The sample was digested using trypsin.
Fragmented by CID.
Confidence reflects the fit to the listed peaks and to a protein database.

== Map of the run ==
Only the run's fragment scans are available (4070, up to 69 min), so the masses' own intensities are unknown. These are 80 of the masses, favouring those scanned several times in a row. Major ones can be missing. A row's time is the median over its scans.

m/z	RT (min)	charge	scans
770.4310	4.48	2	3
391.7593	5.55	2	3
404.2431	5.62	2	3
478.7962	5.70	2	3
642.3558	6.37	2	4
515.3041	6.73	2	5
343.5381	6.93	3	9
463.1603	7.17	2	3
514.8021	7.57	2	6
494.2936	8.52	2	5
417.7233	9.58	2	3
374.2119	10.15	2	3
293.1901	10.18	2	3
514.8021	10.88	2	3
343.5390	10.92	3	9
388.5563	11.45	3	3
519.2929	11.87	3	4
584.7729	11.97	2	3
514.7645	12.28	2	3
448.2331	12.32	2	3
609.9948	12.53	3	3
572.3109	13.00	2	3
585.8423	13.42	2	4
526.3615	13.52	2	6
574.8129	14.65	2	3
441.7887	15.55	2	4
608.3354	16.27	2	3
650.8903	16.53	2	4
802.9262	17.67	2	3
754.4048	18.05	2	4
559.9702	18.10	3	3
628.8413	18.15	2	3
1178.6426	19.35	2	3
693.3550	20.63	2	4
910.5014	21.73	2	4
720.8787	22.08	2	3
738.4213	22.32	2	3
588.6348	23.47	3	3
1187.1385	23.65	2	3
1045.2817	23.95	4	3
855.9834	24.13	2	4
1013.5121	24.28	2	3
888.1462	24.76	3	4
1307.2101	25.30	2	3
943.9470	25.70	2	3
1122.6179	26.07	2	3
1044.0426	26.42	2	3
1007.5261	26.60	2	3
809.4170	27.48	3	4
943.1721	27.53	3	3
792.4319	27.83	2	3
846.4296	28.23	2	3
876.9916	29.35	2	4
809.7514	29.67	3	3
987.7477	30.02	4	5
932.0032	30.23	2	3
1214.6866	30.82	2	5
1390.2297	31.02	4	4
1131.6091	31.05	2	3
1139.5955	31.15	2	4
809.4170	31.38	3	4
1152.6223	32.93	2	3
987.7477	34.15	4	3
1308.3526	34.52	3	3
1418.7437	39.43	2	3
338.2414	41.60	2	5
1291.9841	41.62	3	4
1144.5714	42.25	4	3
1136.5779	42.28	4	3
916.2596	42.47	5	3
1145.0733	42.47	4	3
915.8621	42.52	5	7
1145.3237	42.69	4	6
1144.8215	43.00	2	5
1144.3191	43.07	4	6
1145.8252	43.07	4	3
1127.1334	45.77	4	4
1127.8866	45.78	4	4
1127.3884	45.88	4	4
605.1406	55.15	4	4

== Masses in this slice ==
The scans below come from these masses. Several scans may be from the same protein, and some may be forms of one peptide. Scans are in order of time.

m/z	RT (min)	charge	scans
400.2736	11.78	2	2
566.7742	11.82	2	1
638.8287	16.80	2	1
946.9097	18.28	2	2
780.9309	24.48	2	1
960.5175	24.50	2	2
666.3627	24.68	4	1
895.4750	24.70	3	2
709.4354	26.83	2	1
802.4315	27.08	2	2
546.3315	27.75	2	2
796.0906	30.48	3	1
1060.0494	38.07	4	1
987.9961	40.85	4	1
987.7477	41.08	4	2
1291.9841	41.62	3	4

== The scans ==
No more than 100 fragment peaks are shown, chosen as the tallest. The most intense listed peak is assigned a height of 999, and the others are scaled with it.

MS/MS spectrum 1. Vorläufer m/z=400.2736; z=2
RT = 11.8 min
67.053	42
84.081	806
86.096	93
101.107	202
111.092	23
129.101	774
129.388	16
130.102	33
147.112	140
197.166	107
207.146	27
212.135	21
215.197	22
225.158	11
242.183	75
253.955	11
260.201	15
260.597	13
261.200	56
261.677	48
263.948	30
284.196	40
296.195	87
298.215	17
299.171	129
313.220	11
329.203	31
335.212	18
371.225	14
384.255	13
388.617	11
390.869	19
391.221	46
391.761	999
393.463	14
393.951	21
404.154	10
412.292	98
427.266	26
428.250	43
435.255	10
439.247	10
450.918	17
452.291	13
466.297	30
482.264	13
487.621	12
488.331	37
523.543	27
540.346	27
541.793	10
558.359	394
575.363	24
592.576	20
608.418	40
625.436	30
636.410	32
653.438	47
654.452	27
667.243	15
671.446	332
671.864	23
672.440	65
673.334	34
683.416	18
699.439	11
Fragment annotation:
m/z 147.11: y1 +K
m/z 260.20: y2 +L
m/z 558.36: y5 +AVQ
m/z 671.45: y6 +L
m/z 242.18: b2 +KL
m/z 313.22: b3 +A
m/z 412.29: b4 +V
m/z 540.35: b5 +Q
m/z 653.44: b6 +L
m/z 129.10: y1-H2O
m/z 371.23: y3-NH3
m/z 225.16: b2-NH3
m/z 296.20: b3-NH3
m/z 261.68: b5-H2O++
m/z 636.41: b6-NH3
m/z 101.11: a1
m/z 625.44: a6
m/z 391.76: precursor-NH3++
m/z 284.20: internal LAV
m/z 299.17: internal AVQ
m/z 84.08: imm(K-NH3)
m/z 86.10: imm(L/I)
Best candidate: KLAVQLK (98%)

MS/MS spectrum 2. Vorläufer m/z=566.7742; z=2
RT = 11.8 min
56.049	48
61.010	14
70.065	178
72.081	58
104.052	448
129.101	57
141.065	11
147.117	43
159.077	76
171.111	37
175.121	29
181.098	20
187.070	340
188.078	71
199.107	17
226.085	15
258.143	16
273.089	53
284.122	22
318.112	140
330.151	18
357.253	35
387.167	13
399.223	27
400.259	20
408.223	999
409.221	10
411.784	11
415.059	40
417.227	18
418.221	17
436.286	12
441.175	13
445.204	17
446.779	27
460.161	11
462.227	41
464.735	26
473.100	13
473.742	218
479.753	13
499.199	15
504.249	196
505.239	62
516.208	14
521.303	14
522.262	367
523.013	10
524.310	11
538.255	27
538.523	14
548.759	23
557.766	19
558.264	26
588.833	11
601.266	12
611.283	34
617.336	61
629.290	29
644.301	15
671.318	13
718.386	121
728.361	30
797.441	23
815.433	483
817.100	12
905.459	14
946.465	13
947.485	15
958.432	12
Fragment annotation:
m/z 175.12: y1 +R
m/z 417.23: y3 +NQ
m/z 504.25: y4 +S
m/z 617.34: y5 +I
m/z 718.39: y6 +T
m/z 815.43: y7 +P
m/z 408.22: y7++
m/z 946.47: y8 +M
m/z 473.74: y8++
m/z 538.26: y9++ +E
m/z 187.07: b2 +GE
m/z 318.11: b3 +M
m/z 516.21: b5 +PT
m/z 629.29: b6 +I
m/z 958.43: b9 +SNQ
m/z 797.44: y7-H2O
m/z 399.22: y7-H2O++
m/z 464.74: y8-H2O++
m/z 611.28: b6-H2O
m/z 159.08: a2
m/z 557.77: precursor-H2O++
m/z 558.26: precursor-NH3++
m/z 171.11: internal PT-CO
m/z 181.10: internal PT-H2O
m/z 199.11: internal PT
m/z 70.07: imm(P)
m/z 104.05: imm(M)
Best candidate: GEMPTISNQR (99%)

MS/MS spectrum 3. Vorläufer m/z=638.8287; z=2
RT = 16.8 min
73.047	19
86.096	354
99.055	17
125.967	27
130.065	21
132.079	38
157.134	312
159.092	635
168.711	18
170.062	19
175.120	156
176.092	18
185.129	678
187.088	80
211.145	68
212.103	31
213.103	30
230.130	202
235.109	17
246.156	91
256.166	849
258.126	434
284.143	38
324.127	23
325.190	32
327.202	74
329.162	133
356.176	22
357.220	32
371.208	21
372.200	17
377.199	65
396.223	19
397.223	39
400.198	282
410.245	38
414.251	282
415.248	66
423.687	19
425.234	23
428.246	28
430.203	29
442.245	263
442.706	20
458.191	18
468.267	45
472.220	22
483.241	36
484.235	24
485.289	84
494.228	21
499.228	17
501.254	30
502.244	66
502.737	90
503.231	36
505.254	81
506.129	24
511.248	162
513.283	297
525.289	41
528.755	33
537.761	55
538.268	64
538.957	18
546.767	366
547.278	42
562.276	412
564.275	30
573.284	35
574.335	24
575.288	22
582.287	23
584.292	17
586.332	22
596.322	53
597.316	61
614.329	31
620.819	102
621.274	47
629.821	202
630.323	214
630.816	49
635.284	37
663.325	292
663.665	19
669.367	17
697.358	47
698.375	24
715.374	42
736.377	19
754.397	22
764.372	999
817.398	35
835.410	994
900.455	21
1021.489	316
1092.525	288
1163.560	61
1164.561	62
Fragment annotation:
m/z 175.12: y1 +R
m/z 246.16: y2 +A
m/z 377.20: y3 +M
m/z 505.25: y4 +Q
m/z 562.28: y5 +G
m/z 663.33: y6 +T
m/z 764.37: y7 +T
m/z 835.41: y8 +A
m/z 1021.49: y9 +W
m/z 511.25: y9++
m/z 1092.53: y10 +A
m/z 546.77: y10++
m/z 1163.56: y11 +A
m/z 582.29: y11++
m/z 185.13: b2 +IA
m/z 256.17: b3 +A
m/z 442.25: b4 +W
m/z 513.28: b5 +A
m/z 614.33: b6 +T
m/z 715.37: b7 +T
m/z 900.46: b9 +GQ
m/z 817.40: y8-H2O
m/z 502.24: y9-H2O++
m/z 502.74: y9-NH3++
m/z 537.76: y10-H2O++
m/z 573.28: y11-H2O++
m/z 596.32: b6-H2O
m/z 157.13: a2
m/z 414.25: a4
m/z 485.29: a5
m/z 586.33: a6
m/z 629.82: precursor-H2O++
m/z 230.13: internal AW-CO
m/z 258.13: internal AW
m/z 329.16: internal AAW
m/z 400.20: internal AAWA
m/z 86.10: imm(L/I)
m/z 159.09: imm(W)
m/z 538.27: y10-H2O++ isotope
m/z 630.32: precursor-H2O++ isotope
m/z 1164.56: y11 isotope
Best candidate: IAAWATTGQMAR (75%)

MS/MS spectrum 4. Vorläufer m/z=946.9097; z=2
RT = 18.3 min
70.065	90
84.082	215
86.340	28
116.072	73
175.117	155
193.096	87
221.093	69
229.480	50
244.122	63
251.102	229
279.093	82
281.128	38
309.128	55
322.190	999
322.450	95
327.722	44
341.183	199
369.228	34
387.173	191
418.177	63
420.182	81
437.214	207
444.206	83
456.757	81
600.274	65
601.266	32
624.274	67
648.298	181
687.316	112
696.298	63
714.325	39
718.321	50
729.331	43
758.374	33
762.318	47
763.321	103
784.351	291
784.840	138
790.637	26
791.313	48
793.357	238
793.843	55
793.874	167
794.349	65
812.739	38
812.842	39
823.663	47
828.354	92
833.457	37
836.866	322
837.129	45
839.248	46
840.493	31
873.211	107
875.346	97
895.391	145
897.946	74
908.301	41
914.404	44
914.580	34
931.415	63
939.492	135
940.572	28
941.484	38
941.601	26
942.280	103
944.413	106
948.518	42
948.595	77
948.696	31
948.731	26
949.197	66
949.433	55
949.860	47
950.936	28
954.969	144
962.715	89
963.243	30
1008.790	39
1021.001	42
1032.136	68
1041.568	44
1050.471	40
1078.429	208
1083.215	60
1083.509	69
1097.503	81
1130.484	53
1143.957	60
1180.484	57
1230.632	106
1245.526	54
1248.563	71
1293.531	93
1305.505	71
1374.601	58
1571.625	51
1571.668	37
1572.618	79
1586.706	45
Fragment annotation:
m/z 175.12: y1 +R
m/z 322.19: y2 +F
m/z 437.21: y3 +D
m/z 600.27: y4 +Y
m/z 714.33: y5 +N
m/z 944.41: y7 +ET
m/z 1130.48: y8 +W
m/z 1245.53: y9 +D
m/z 687.32: y10++ +K
m/z 793.36: y12++ +PD
m/z 836.87: y13++ +S
m/z 221.09: b2 +GY
m/z 648.30: b6
m/z 763.32: b7 +D
m/z 1078.43: b9 +WE
m/z 1293.53: b11 +TN
m/z 1571.63: b13 +YD
m/z 420.18: y3-NH3
m/z 696.30: y5-H2O
m/z 784.35: y12-H2O++
m/z 784.84: y12-NH3++
m/z 828.35: y13-NH3++
m/z 387.17: b4-H2O
m/z 193.10: a2
m/z 251.10: internal YS
m/z 341.18: internal PDK
m/z 70.07: imm(P)
m/z 84.08: imm(K-NH3)
m/z 1572.62: b13 isotope
Best candidate: GYSPDKDWETNYDFR (99%)

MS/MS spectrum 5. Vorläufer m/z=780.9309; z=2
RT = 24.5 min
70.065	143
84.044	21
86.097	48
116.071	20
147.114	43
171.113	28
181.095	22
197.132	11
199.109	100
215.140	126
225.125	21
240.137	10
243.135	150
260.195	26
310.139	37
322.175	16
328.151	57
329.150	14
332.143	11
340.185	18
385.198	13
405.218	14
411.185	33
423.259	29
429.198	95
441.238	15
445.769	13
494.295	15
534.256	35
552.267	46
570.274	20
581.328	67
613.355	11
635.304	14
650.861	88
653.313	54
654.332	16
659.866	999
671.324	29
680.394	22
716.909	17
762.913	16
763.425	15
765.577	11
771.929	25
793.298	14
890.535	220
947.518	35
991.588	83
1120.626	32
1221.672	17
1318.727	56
Fragment annotation:
m/z 147.11: y1 +K
m/z 260.20: y2 +L
m/z 423.26: y3 +Y
m/z 494.30: y4 +A
m/z 581.33: y5 +S
m/z 680.39: y6 +V
m/z 890.54: y8 +PL
m/z 445.77: y8++
m/z 991.59: y9 +T
m/z 1120.63: y10 +E
m/z 1221.67: y11 +T
m/z 1318.73: y12 +P
m/z 659.87: y12++
m/z 243.14: b2 +EL
m/z 340.19: b3 +P
m/z 441.24: b4 +T
m/z 570.27: b5 +E
m/z 671.32: b6 +T
m/z 650.86: y12-H2O++
m/z 225.13: b2-H2O
m/z 322.18: b3-H2O
m/z 552.27: b5-H2O
m/z 653.31: b6-H2O
m/z 215.14: a2
m/z 771.93: precursor-H2O++
m/z 171.11: internal PT-CO
m/z 181.10: internal PT-H2O
m/z 199.11: internal PT
m/z 310.14: internal PTE-H2O
m/z 328.15: internal PTE
m/z 332.14: internal TET
m/z 429.20: internal PTET
m/z 70.07: imm(P)
m/z 84.04: imm(E-H2O)
m/z 86.10: imm(L/I)
Best candidate: ELPTETPLVSAYLK (99%)

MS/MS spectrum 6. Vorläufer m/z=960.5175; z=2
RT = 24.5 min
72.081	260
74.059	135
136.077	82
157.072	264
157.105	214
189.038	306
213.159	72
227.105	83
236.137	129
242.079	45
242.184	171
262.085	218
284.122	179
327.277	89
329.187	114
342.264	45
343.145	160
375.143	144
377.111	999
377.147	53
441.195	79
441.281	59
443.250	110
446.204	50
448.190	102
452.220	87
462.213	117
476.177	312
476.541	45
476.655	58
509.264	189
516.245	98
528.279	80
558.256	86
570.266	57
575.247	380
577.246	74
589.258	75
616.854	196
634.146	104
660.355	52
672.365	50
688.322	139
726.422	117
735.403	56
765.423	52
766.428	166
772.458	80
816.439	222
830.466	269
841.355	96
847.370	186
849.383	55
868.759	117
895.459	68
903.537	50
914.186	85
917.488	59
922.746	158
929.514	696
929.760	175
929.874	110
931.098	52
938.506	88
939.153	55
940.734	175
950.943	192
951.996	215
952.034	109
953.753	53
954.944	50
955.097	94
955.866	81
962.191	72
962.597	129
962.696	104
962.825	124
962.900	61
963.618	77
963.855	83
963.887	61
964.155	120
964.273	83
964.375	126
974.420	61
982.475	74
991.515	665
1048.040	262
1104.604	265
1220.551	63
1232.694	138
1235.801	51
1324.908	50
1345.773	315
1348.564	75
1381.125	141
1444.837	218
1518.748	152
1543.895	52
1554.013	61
Fragment annotation:
m/z 452.22: y3 +YNR
m/z 765.42: y6 +LTV
m/z 991.52: y8 +PE
m/z 1104.60: y9 +L
m/z 1232.69: y10 +K
m/z 616.85: y10++
m/z 1345.77: y11 +L
m/z 1444.84: y12 +V
m/z 1543.90: y13 +V
m/z 772.46: y13++
m/z 262.09: b2 +TC[Carbamidomethyl]
m/z 377.11: b3 +D
m/z 476.18: b4 +V
m/z 575.25: b5 +V
m/z 688.32: b6 +L
m/z 816.44: b7 +K
m/z 929.51: b8 +L
m/z 74.06: a1
m/z 952.00: precursor-NH3++
m/z 213.16: internal VL
m/z 242.18: internal LK
m/z 443.25: internal ELTV
m/z 72.08: imm(V)
m/z 136.08: imm(Y)
Best candidate: TC[Carbamidomethyl]DVVLKLPELTVYNR (99%)

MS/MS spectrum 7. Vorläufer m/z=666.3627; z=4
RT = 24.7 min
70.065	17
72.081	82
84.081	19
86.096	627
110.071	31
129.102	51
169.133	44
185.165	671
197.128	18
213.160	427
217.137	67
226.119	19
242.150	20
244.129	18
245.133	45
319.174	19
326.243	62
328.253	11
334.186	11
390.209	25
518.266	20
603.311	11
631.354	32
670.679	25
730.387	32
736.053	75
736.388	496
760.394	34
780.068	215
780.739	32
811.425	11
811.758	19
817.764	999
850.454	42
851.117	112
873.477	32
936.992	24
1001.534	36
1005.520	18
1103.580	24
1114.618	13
Fragment annotation:
m/z 319.17: y3 +GSR
m/z 390.21: y4 +A
m/z 518.27: y5 +Q
m/z 631.35: y6 +I
m/z 760.39: y7 +E
m/z 873.48: y8 +L
m/z 1001.53: y9 +Q
m/z 1114.62: y10 +I
m/z 936.99: y17++
m/z 1005.52: y18++ +H
m/z 670.68: y18+++
m/z 1103.58: y20++ +PV
m/z 736.05: y20+++
m/z 850.45: y23+++ +VLM
m/z 213.16: b2 +IV
m/z 326.24: b3 +L
m/z 185.17: a2
m/z 169.13: internal PV-CO
m/z 197.13: internal PV
m/z 217.14: internal LM-CO
m/z 242.15: internal IQ
m/z 244.13: internal DK
m/z 245.13: internal LM
m/z 334.19: internal PVH
m/z 70.07: imm(P)
m/z 72.08: imm(V)
m/z 84.08: imm(K-NH3)
m/z 86.10: imm(L/I)
m/z 110.07: imm(H)
Best candidate: IVLMPVHTDADIDKIQLEIQAGSR (99%)

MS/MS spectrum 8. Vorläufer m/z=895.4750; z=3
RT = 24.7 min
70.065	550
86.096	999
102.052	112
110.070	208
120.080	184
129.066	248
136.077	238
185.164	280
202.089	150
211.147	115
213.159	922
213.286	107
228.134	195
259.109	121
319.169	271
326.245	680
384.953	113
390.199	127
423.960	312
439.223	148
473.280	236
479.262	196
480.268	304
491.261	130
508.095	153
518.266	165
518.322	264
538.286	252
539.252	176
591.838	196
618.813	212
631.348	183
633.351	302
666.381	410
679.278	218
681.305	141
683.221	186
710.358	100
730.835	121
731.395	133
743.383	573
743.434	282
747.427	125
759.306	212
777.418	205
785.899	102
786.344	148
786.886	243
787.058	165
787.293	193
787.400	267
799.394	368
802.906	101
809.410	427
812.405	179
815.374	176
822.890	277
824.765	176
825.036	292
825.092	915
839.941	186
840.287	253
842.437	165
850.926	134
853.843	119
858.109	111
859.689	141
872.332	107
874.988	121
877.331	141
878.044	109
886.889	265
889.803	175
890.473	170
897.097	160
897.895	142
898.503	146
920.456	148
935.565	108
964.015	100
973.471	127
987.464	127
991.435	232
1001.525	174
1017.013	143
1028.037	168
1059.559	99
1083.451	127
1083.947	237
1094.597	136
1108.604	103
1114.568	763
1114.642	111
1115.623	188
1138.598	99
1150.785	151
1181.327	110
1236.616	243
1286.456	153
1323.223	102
Fragment annotation:
m/z 319.17: y3 +GSR
m/z 518.27: y5 +QA
m/z 631.35: y6 +I
m/z 1001.53: y9 +QLE
m/z 1114.64: y10 +I
m/z 839.94: y15++
m/z 1114.57: y20++
m/z 787.06: y21+++ +M
m/z 1236.62: y22++ +L
m/z 213.16: b2 +IV
m/z 326.25: b3 +L
m/z 785.90: b14++
m/z 842.44: b15++ +I
m/z 743.38: y7-NH3
m/z 1059.56: b10-H2O
m/z 185.16: a2
m/z 889.80: precursor-NH3+++
m/z 70.07: imm(P)
m/z 86.10: imm(L/I)
m/z 110.07: imm(H)
Best candidate: IVLMPVHTDADIDKIQLEIQAGSR with a sodium ion in place of a proton (+21.982 Da) (unlocalised) (40%)

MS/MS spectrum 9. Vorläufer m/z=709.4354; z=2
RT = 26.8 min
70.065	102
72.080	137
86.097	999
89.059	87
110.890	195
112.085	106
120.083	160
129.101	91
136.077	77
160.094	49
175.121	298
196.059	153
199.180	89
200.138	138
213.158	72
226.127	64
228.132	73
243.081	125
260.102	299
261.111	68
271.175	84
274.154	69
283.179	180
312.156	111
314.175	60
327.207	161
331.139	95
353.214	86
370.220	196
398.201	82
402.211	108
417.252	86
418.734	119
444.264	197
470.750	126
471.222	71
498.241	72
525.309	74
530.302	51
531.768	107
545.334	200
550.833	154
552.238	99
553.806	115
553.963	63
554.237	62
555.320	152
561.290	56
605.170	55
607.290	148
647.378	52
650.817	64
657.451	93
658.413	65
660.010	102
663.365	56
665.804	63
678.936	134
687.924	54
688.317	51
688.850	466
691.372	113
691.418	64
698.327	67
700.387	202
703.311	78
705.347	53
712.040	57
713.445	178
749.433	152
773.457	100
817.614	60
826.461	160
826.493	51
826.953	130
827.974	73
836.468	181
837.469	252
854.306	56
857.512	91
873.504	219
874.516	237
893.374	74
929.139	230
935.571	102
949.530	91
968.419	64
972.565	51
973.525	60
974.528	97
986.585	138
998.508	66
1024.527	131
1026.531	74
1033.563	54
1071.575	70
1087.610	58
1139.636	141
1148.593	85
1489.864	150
Fragment annotation: nothing assigned
Best candidate: unknown

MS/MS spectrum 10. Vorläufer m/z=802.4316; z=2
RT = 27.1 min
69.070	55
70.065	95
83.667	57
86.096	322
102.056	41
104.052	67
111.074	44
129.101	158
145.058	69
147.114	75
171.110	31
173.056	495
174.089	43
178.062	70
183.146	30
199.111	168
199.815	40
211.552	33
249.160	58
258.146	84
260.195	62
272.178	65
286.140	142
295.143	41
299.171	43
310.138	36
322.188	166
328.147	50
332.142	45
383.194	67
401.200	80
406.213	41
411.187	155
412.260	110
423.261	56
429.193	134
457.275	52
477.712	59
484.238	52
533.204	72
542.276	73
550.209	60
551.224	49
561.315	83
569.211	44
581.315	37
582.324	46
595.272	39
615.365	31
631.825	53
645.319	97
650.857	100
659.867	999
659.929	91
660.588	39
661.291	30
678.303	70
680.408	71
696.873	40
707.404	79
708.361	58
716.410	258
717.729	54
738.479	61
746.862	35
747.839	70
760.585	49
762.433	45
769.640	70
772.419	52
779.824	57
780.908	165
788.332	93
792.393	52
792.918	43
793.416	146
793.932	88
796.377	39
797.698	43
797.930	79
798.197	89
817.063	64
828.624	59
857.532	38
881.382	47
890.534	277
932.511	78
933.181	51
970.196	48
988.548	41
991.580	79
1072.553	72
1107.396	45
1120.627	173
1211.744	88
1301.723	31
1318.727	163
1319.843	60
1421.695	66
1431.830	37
Relative to scan 5, this peptide measures about 43.00 Da heavier. Recurring here: that scan's y1, y2, y3, y8, y9, y10, y12 and y12++. Moved by the same mass: that scan's b2 to 286.14, b3 to 383.19, b4 to 484.24.
Fragment annotation:
m/z 147.11: y1 +K
m/z 260.20: y2 +L
m/z 423.26: y3 +Y
m/z 890.53: y8
m/z 991.58: y9 +T
m/z 1120.63: y10 +E
m/z 1318.73: y12 +PT
m/z 659.87: y12++
m/z 716.41: y13++ +L
m/z 173.06: b1 +[Carbamyl]-E
m/z 286.14: b2 +L
m/z 383.19: b3 +P
m/z 484.24: b4 +T
m/z 129.10: y1-H2O
m/z 650.86: y12-H2O++
m/z 707.40: y13-H2O++
m/z 595.27: b5-H2O
m/z 145.06: a1
m/z 258.15: a2
m/z 70.07: imm(P)
m/z 86.10: imm(L/I)
m/z 102.06: imm(E)
Best candidate: [Carbamyl]-ELPTETPLVSAYLK (90%)

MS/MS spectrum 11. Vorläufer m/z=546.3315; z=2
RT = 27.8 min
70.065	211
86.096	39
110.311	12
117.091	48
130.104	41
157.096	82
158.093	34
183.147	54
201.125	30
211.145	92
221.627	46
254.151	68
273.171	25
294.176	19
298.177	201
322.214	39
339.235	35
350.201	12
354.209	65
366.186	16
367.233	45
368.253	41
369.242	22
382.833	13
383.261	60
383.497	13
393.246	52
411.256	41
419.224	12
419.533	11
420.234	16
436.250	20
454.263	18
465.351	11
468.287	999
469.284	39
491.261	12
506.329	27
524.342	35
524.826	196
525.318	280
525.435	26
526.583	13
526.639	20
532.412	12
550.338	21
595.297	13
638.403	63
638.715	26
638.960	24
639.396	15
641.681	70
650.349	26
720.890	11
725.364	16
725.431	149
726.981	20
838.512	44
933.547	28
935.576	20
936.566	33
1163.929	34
Fragment annotation:
m/z 525.32: y5
m/z 638.40: y6 +L
m/z 725.43: y7 +S
m/z 838.51: y8 +L
m/z 935.58: y9 +P
m/z 468.29: y9++
m/z 157.10: b1 +[Carbamyl]-L
m/z 254.15: b2 +P
m/z 367.23: b3 +L
m/z 454.26: b4 +S
m/z 158.09: y1-NH3
m/z 354.21: y7-H2O++
m/z 436.25: b4-H2O
m/z 339.24: a3
m/z 183.15: internal PL-CO
m/z 201.13: internal LS
m/z 211.15: internal PL
m/z 298.18: internal PLS
m/z 70.07: imm(P)
m/z 86.10: imm(L/I)
Best candidate: [Carbamyl]-LPLSLPVGPR (90%)

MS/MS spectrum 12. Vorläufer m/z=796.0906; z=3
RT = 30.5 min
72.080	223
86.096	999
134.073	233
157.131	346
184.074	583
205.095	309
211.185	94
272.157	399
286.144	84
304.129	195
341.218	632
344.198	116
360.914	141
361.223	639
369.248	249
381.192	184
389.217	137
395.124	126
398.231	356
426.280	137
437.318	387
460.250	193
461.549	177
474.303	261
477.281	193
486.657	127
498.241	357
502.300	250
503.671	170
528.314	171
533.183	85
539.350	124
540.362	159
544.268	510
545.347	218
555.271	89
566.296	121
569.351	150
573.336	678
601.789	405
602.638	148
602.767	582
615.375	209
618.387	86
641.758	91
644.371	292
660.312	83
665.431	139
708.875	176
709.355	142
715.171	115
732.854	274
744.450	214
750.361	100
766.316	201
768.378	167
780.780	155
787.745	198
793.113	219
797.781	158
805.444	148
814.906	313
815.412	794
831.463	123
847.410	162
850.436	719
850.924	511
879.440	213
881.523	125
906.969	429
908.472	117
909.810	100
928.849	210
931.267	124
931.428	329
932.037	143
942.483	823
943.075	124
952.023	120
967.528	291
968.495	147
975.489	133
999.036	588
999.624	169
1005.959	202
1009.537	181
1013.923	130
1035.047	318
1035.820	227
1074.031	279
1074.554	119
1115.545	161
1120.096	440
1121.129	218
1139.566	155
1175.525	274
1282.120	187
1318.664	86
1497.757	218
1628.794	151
Fragment annotation:
m/z 555.27: y5
m/z 768.38: y7 +NV
m/z 931.43: y8 +Y
m/z 1115.55: y10 +AL
m/z 601.79: y11++ +S
m/z 1628.79: y16
m/z 814.91: y16++
m/z 850.44: y17++ +A
m/z 906.97: y18++ +I
m/z 942.48: y19++ +A
m/z 999.04: y20++ +L
m/z 205.10: b2 +FG
m/z 389.22: b4 +LA
m/z 502.30: b5 +L
m/z 573.34: b6 +A
m/z 750.36: y7-H2O
m/z 1497.76: y14-NH3
m/z 361.22: a4
m/z 474.30: a5
m/z 272.16: internal SAL
m/z 369.25: internal LALA
m/z 72.08: imm(V)
m/z 86.10: imm(L/I)
m/z 815.41: y16++ isotope
Best candidate: FGLALAIAGGVVNSALYNVDAGHR picked at isotope +1 (90%)
Protein: Prohibitin (PHB1, A0A3Q2H5B0)

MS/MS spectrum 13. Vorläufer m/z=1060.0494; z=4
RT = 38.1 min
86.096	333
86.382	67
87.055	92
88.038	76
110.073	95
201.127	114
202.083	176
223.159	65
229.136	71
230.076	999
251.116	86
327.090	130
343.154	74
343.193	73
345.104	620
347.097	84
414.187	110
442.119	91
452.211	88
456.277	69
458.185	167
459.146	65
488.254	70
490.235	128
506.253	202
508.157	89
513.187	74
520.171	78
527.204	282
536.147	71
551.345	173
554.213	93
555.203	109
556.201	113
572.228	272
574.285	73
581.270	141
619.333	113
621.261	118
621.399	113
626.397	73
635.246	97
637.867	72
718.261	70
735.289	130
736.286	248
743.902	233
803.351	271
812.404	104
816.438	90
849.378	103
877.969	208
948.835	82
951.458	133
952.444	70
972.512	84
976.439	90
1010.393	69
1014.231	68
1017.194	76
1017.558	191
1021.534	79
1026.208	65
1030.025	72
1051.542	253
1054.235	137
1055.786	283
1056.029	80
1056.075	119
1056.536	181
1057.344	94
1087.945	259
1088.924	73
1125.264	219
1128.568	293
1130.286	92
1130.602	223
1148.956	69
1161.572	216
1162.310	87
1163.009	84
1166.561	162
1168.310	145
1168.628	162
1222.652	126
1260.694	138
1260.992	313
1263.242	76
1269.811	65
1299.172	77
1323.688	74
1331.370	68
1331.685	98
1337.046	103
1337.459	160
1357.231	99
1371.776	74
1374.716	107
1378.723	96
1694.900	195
Fragment annotation:
m/z 581.27: y5
m/z 951.46: y9
m/z 1161.57: y11 +PI
m/z 1323.69: y24++
m/z 1694.90: y31++
m/z 1130.29: y31+++
m/z 1374.72: y37+++
m/z 230.08: b2 +ND
m/z 345.10: b3 +D
m/z 458.19: b4 +L
m/z 572.23: b5 +N
m/z 735.29: b6 +Y
m/z 976.44: b8 +IQ
m/z 812.40: y15-H2O++
m/z 327.09: b3-H2O
m/z 554.21: b5-H2O
m/z 555.20: b5-NH3
m/z 718.26: b6-NH3
m/z 87.06: a1
m/z 202.08: a2
m/z 343.19: internal IQT
m/z 456.28: internal IQTL
m/z 86.10: imm(L/I)
m/z 88.04: imm(D)
m/z 110.07: imm(H)
m/z 556.20: b5-NH3 isotope
m/z 736.29: b6 isotope
Best candidate: NDDLNYIQTLLTVSLTLHLLQADEHTLPIAADLMTSSR picked at isotope +1 (65%) / NDDLNYIQTLLTVSLTLHLLQ[Deamidated]ADEHTLPIAADLMTSSR (5%)

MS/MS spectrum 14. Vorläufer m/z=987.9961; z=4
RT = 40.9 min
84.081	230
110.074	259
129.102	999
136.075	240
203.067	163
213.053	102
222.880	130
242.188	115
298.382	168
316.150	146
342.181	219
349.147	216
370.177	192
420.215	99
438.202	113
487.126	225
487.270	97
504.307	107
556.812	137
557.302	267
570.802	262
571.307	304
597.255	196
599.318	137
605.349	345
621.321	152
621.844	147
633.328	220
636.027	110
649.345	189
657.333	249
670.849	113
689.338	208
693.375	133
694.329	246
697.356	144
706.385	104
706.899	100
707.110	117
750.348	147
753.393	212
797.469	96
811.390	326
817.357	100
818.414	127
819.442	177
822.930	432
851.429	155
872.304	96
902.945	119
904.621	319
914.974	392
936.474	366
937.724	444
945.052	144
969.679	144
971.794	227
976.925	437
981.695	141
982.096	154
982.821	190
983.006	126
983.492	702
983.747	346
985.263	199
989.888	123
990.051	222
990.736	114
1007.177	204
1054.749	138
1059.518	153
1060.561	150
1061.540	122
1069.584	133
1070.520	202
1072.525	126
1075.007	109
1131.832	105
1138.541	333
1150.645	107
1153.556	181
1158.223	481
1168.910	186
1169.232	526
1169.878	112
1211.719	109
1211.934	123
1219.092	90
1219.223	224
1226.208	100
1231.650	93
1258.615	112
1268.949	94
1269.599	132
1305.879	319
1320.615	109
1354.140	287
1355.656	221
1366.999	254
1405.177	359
Fragment annotation: nothing assigned
Best candidate: not identified

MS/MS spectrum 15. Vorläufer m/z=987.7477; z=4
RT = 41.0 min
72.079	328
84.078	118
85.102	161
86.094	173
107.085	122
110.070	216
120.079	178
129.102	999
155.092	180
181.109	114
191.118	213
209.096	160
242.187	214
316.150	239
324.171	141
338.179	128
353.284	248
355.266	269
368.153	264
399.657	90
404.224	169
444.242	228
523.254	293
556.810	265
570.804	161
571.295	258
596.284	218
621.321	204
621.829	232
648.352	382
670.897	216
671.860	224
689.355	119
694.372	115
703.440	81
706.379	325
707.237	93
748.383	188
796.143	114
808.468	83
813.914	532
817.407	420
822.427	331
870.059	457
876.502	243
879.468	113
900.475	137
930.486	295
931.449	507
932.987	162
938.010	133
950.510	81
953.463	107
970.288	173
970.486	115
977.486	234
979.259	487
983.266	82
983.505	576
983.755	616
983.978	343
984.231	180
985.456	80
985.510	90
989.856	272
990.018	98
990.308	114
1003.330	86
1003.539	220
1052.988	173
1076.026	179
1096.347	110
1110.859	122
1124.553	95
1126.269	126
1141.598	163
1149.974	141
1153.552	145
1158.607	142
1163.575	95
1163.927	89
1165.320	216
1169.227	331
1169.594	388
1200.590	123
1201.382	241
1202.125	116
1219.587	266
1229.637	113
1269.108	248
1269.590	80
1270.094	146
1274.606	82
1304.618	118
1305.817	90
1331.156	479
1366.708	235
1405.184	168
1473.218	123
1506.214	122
Fragment annotation:
m/z 404.22: y3 +QTR
m/z 689.36: y6 +GEV
m/z 817.41: y7 +Q
m/z 930.49: y8 +I
m/z 1158.61: y10 +VE
m/z 1229.64: y11 +A
m/z 1366.71: y12 +H
m/z 1124.55: y19++
m/z 1269.11: y22++ +TMG
m/z 1304.62: y23++ +A
m/z 1473.22: y26++ +HTV
m/z 316.15: b3 +SDL
m/z 444.24: b4 +K
m/z 1003.54: b9
m/z 570.80: b10++ +H
m/z 621.32: b11++ +T
m/z 706.38: b13++ +VA
m/z 822.43: b15++ +TM
m/z 900.48: b17++ +GV
m/z 1141.60: y10-NH3
m/z 571.30: y10-NH3++
m/z 748.38: b14-NH3++
m/z 813.91: b15-NH3++
m/z 983.51: precursor-NH3++++
m/z 338.18: internal VHT
m/z 72.08: imm(V)
m/z 86.09: imm(L/I)
m/z 110.07: imm(H)
m/z 120.08: imm(F)
m/z 983.76: precursor-NH3++++ isotope
Best candidate: SDLKPSLYVHTVATMGVNTEYFQHAVEIQGEVQTR (99%)

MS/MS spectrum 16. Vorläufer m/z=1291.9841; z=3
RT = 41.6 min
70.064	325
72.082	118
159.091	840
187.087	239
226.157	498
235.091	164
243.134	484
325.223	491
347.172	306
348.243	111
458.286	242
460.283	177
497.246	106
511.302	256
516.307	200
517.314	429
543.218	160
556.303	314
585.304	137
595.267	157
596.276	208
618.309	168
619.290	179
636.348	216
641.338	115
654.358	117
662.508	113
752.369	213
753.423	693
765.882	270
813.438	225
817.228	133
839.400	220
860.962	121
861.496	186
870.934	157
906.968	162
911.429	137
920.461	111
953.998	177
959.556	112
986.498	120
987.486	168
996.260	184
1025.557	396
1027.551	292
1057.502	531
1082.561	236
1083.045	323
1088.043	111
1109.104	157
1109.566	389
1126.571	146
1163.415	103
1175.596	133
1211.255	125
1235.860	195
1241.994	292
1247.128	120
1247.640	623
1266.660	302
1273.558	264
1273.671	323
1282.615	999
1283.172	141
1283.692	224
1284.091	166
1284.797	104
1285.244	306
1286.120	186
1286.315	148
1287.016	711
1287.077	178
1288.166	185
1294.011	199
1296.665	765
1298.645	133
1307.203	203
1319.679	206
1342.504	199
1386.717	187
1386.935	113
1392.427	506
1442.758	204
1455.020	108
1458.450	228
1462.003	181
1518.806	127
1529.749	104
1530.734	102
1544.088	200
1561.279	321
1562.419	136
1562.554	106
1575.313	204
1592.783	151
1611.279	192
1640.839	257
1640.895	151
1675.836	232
Fragment annotation:
m/z 839.40: y7
m/z 1057.50: y9 +AF
m/z 1282.62: y12 +PGA
m/z 1561.28: y27++
m/z 243.13: b2 +LE
m/z 654.36: b5 +WPK
m/z 753.42: b6 +V
m/z 860.96: b15++
m/z 954.00: b16++ +W
m/z 1027.55: b17++ +F
m/z 1247.13: b20++ +YEF
m/z 1296.67: b21++ +V
m/z 636.35: b5-H2O
m/z 1288.17: b21-NH3++
m/z 1575.31: b27-NH3++
m/z 1286.32: precursor-NH3+++
m/z 325.22: internal PKV
m/z 347.17: internal GAAF
m/z 511.30: internal WPKV
m/z 70.06: imm(P)
m/z 72.08: imm(V)
m/z 159.09: imm(W)
Best candidate: LEWPKVPSNVRSVVEWFYEFVPGAAFMLGFSER (90%)

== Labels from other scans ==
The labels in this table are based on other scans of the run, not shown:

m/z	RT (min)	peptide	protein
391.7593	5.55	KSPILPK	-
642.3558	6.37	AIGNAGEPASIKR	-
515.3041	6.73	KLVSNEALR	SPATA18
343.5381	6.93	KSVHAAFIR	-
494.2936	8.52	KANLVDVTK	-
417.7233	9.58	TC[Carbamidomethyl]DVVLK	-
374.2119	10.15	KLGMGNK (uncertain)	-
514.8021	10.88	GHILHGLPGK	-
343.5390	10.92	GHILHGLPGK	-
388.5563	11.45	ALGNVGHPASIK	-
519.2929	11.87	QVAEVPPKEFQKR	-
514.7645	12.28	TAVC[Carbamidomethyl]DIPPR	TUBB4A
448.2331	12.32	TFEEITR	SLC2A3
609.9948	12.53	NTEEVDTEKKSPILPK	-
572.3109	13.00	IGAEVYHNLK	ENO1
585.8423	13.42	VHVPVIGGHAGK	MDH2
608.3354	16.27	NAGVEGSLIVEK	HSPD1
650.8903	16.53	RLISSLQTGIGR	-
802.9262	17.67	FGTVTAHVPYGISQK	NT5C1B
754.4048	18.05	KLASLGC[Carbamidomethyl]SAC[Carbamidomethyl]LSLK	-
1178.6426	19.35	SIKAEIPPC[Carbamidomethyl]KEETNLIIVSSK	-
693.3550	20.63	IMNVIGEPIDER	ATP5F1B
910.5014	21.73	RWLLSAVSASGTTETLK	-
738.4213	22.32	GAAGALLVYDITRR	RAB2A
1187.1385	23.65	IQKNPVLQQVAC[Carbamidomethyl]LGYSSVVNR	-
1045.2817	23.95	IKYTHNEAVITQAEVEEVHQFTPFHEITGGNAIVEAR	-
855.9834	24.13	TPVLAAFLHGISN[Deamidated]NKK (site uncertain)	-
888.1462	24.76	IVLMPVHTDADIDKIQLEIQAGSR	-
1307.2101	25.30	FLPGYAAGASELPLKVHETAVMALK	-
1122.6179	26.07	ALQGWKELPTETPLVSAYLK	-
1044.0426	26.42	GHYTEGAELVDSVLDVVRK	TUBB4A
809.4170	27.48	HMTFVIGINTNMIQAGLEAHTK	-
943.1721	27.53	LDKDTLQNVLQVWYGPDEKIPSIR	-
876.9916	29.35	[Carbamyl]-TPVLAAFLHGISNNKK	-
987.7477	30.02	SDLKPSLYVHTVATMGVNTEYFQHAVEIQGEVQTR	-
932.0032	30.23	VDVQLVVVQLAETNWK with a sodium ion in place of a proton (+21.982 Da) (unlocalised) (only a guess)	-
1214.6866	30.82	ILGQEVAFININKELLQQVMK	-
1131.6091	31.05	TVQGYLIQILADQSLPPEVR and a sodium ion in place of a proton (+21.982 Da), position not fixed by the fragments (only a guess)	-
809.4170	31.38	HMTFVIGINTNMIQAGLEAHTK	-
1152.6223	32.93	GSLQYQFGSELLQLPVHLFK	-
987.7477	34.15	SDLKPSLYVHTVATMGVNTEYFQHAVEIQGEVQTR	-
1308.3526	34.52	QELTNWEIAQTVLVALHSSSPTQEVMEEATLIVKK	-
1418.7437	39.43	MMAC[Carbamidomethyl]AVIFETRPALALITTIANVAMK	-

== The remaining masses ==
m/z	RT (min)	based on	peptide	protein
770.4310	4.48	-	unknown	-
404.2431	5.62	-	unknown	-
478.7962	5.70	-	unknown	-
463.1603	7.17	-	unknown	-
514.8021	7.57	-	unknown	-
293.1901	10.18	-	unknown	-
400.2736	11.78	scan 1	KLAVQLK	-
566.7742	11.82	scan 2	GEMPTISNQR	-
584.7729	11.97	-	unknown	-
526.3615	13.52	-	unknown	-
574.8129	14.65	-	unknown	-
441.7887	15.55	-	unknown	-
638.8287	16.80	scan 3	IAAWATTGQMAR (uncertain)	-
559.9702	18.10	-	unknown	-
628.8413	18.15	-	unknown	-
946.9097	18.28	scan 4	GYSPDKDWETNYDFR	-
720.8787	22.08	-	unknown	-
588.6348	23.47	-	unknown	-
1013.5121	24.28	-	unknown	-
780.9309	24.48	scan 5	ELPTETPLVSAYLK	-
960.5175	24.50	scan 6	TC[Carbamidomethyl]DVVLKLPELTVYNR	-
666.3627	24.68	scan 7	IVLMPVHTDADIDKIQLEIQAGSR	-
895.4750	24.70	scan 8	IVLMPVHTDADIDKIQLEIQAGSR plus a sodium ion in place of a proton (+21.982 Da), site not determined (only a guess)	-
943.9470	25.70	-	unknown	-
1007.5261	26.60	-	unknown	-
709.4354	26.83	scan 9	unknown	-
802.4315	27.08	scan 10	[Carbamyl]-ELPTETPLVSAYLK	-
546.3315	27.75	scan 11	[Carbamyl]-LPLSLPVGPR	-
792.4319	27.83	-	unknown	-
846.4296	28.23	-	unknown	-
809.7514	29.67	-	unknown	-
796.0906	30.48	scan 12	FGLALAIAGGVVNSALYNVDAGHR picked at isotope +1	PHB1
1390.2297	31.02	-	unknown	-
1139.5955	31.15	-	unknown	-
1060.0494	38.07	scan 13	NDDLNYIQTLLTVSLTLHLLQADEHTLPIAADLMTSSR picked at isotope +1 (uncertain)	-
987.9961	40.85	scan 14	unknown	-
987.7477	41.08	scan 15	SDLKPSLYVHTVATMGVNTEYFQHAVEIQGEVQTR	-
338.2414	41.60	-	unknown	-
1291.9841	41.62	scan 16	LEWPKVPSNVRSVVEWFYEFVPGAAFMLGFSER	-
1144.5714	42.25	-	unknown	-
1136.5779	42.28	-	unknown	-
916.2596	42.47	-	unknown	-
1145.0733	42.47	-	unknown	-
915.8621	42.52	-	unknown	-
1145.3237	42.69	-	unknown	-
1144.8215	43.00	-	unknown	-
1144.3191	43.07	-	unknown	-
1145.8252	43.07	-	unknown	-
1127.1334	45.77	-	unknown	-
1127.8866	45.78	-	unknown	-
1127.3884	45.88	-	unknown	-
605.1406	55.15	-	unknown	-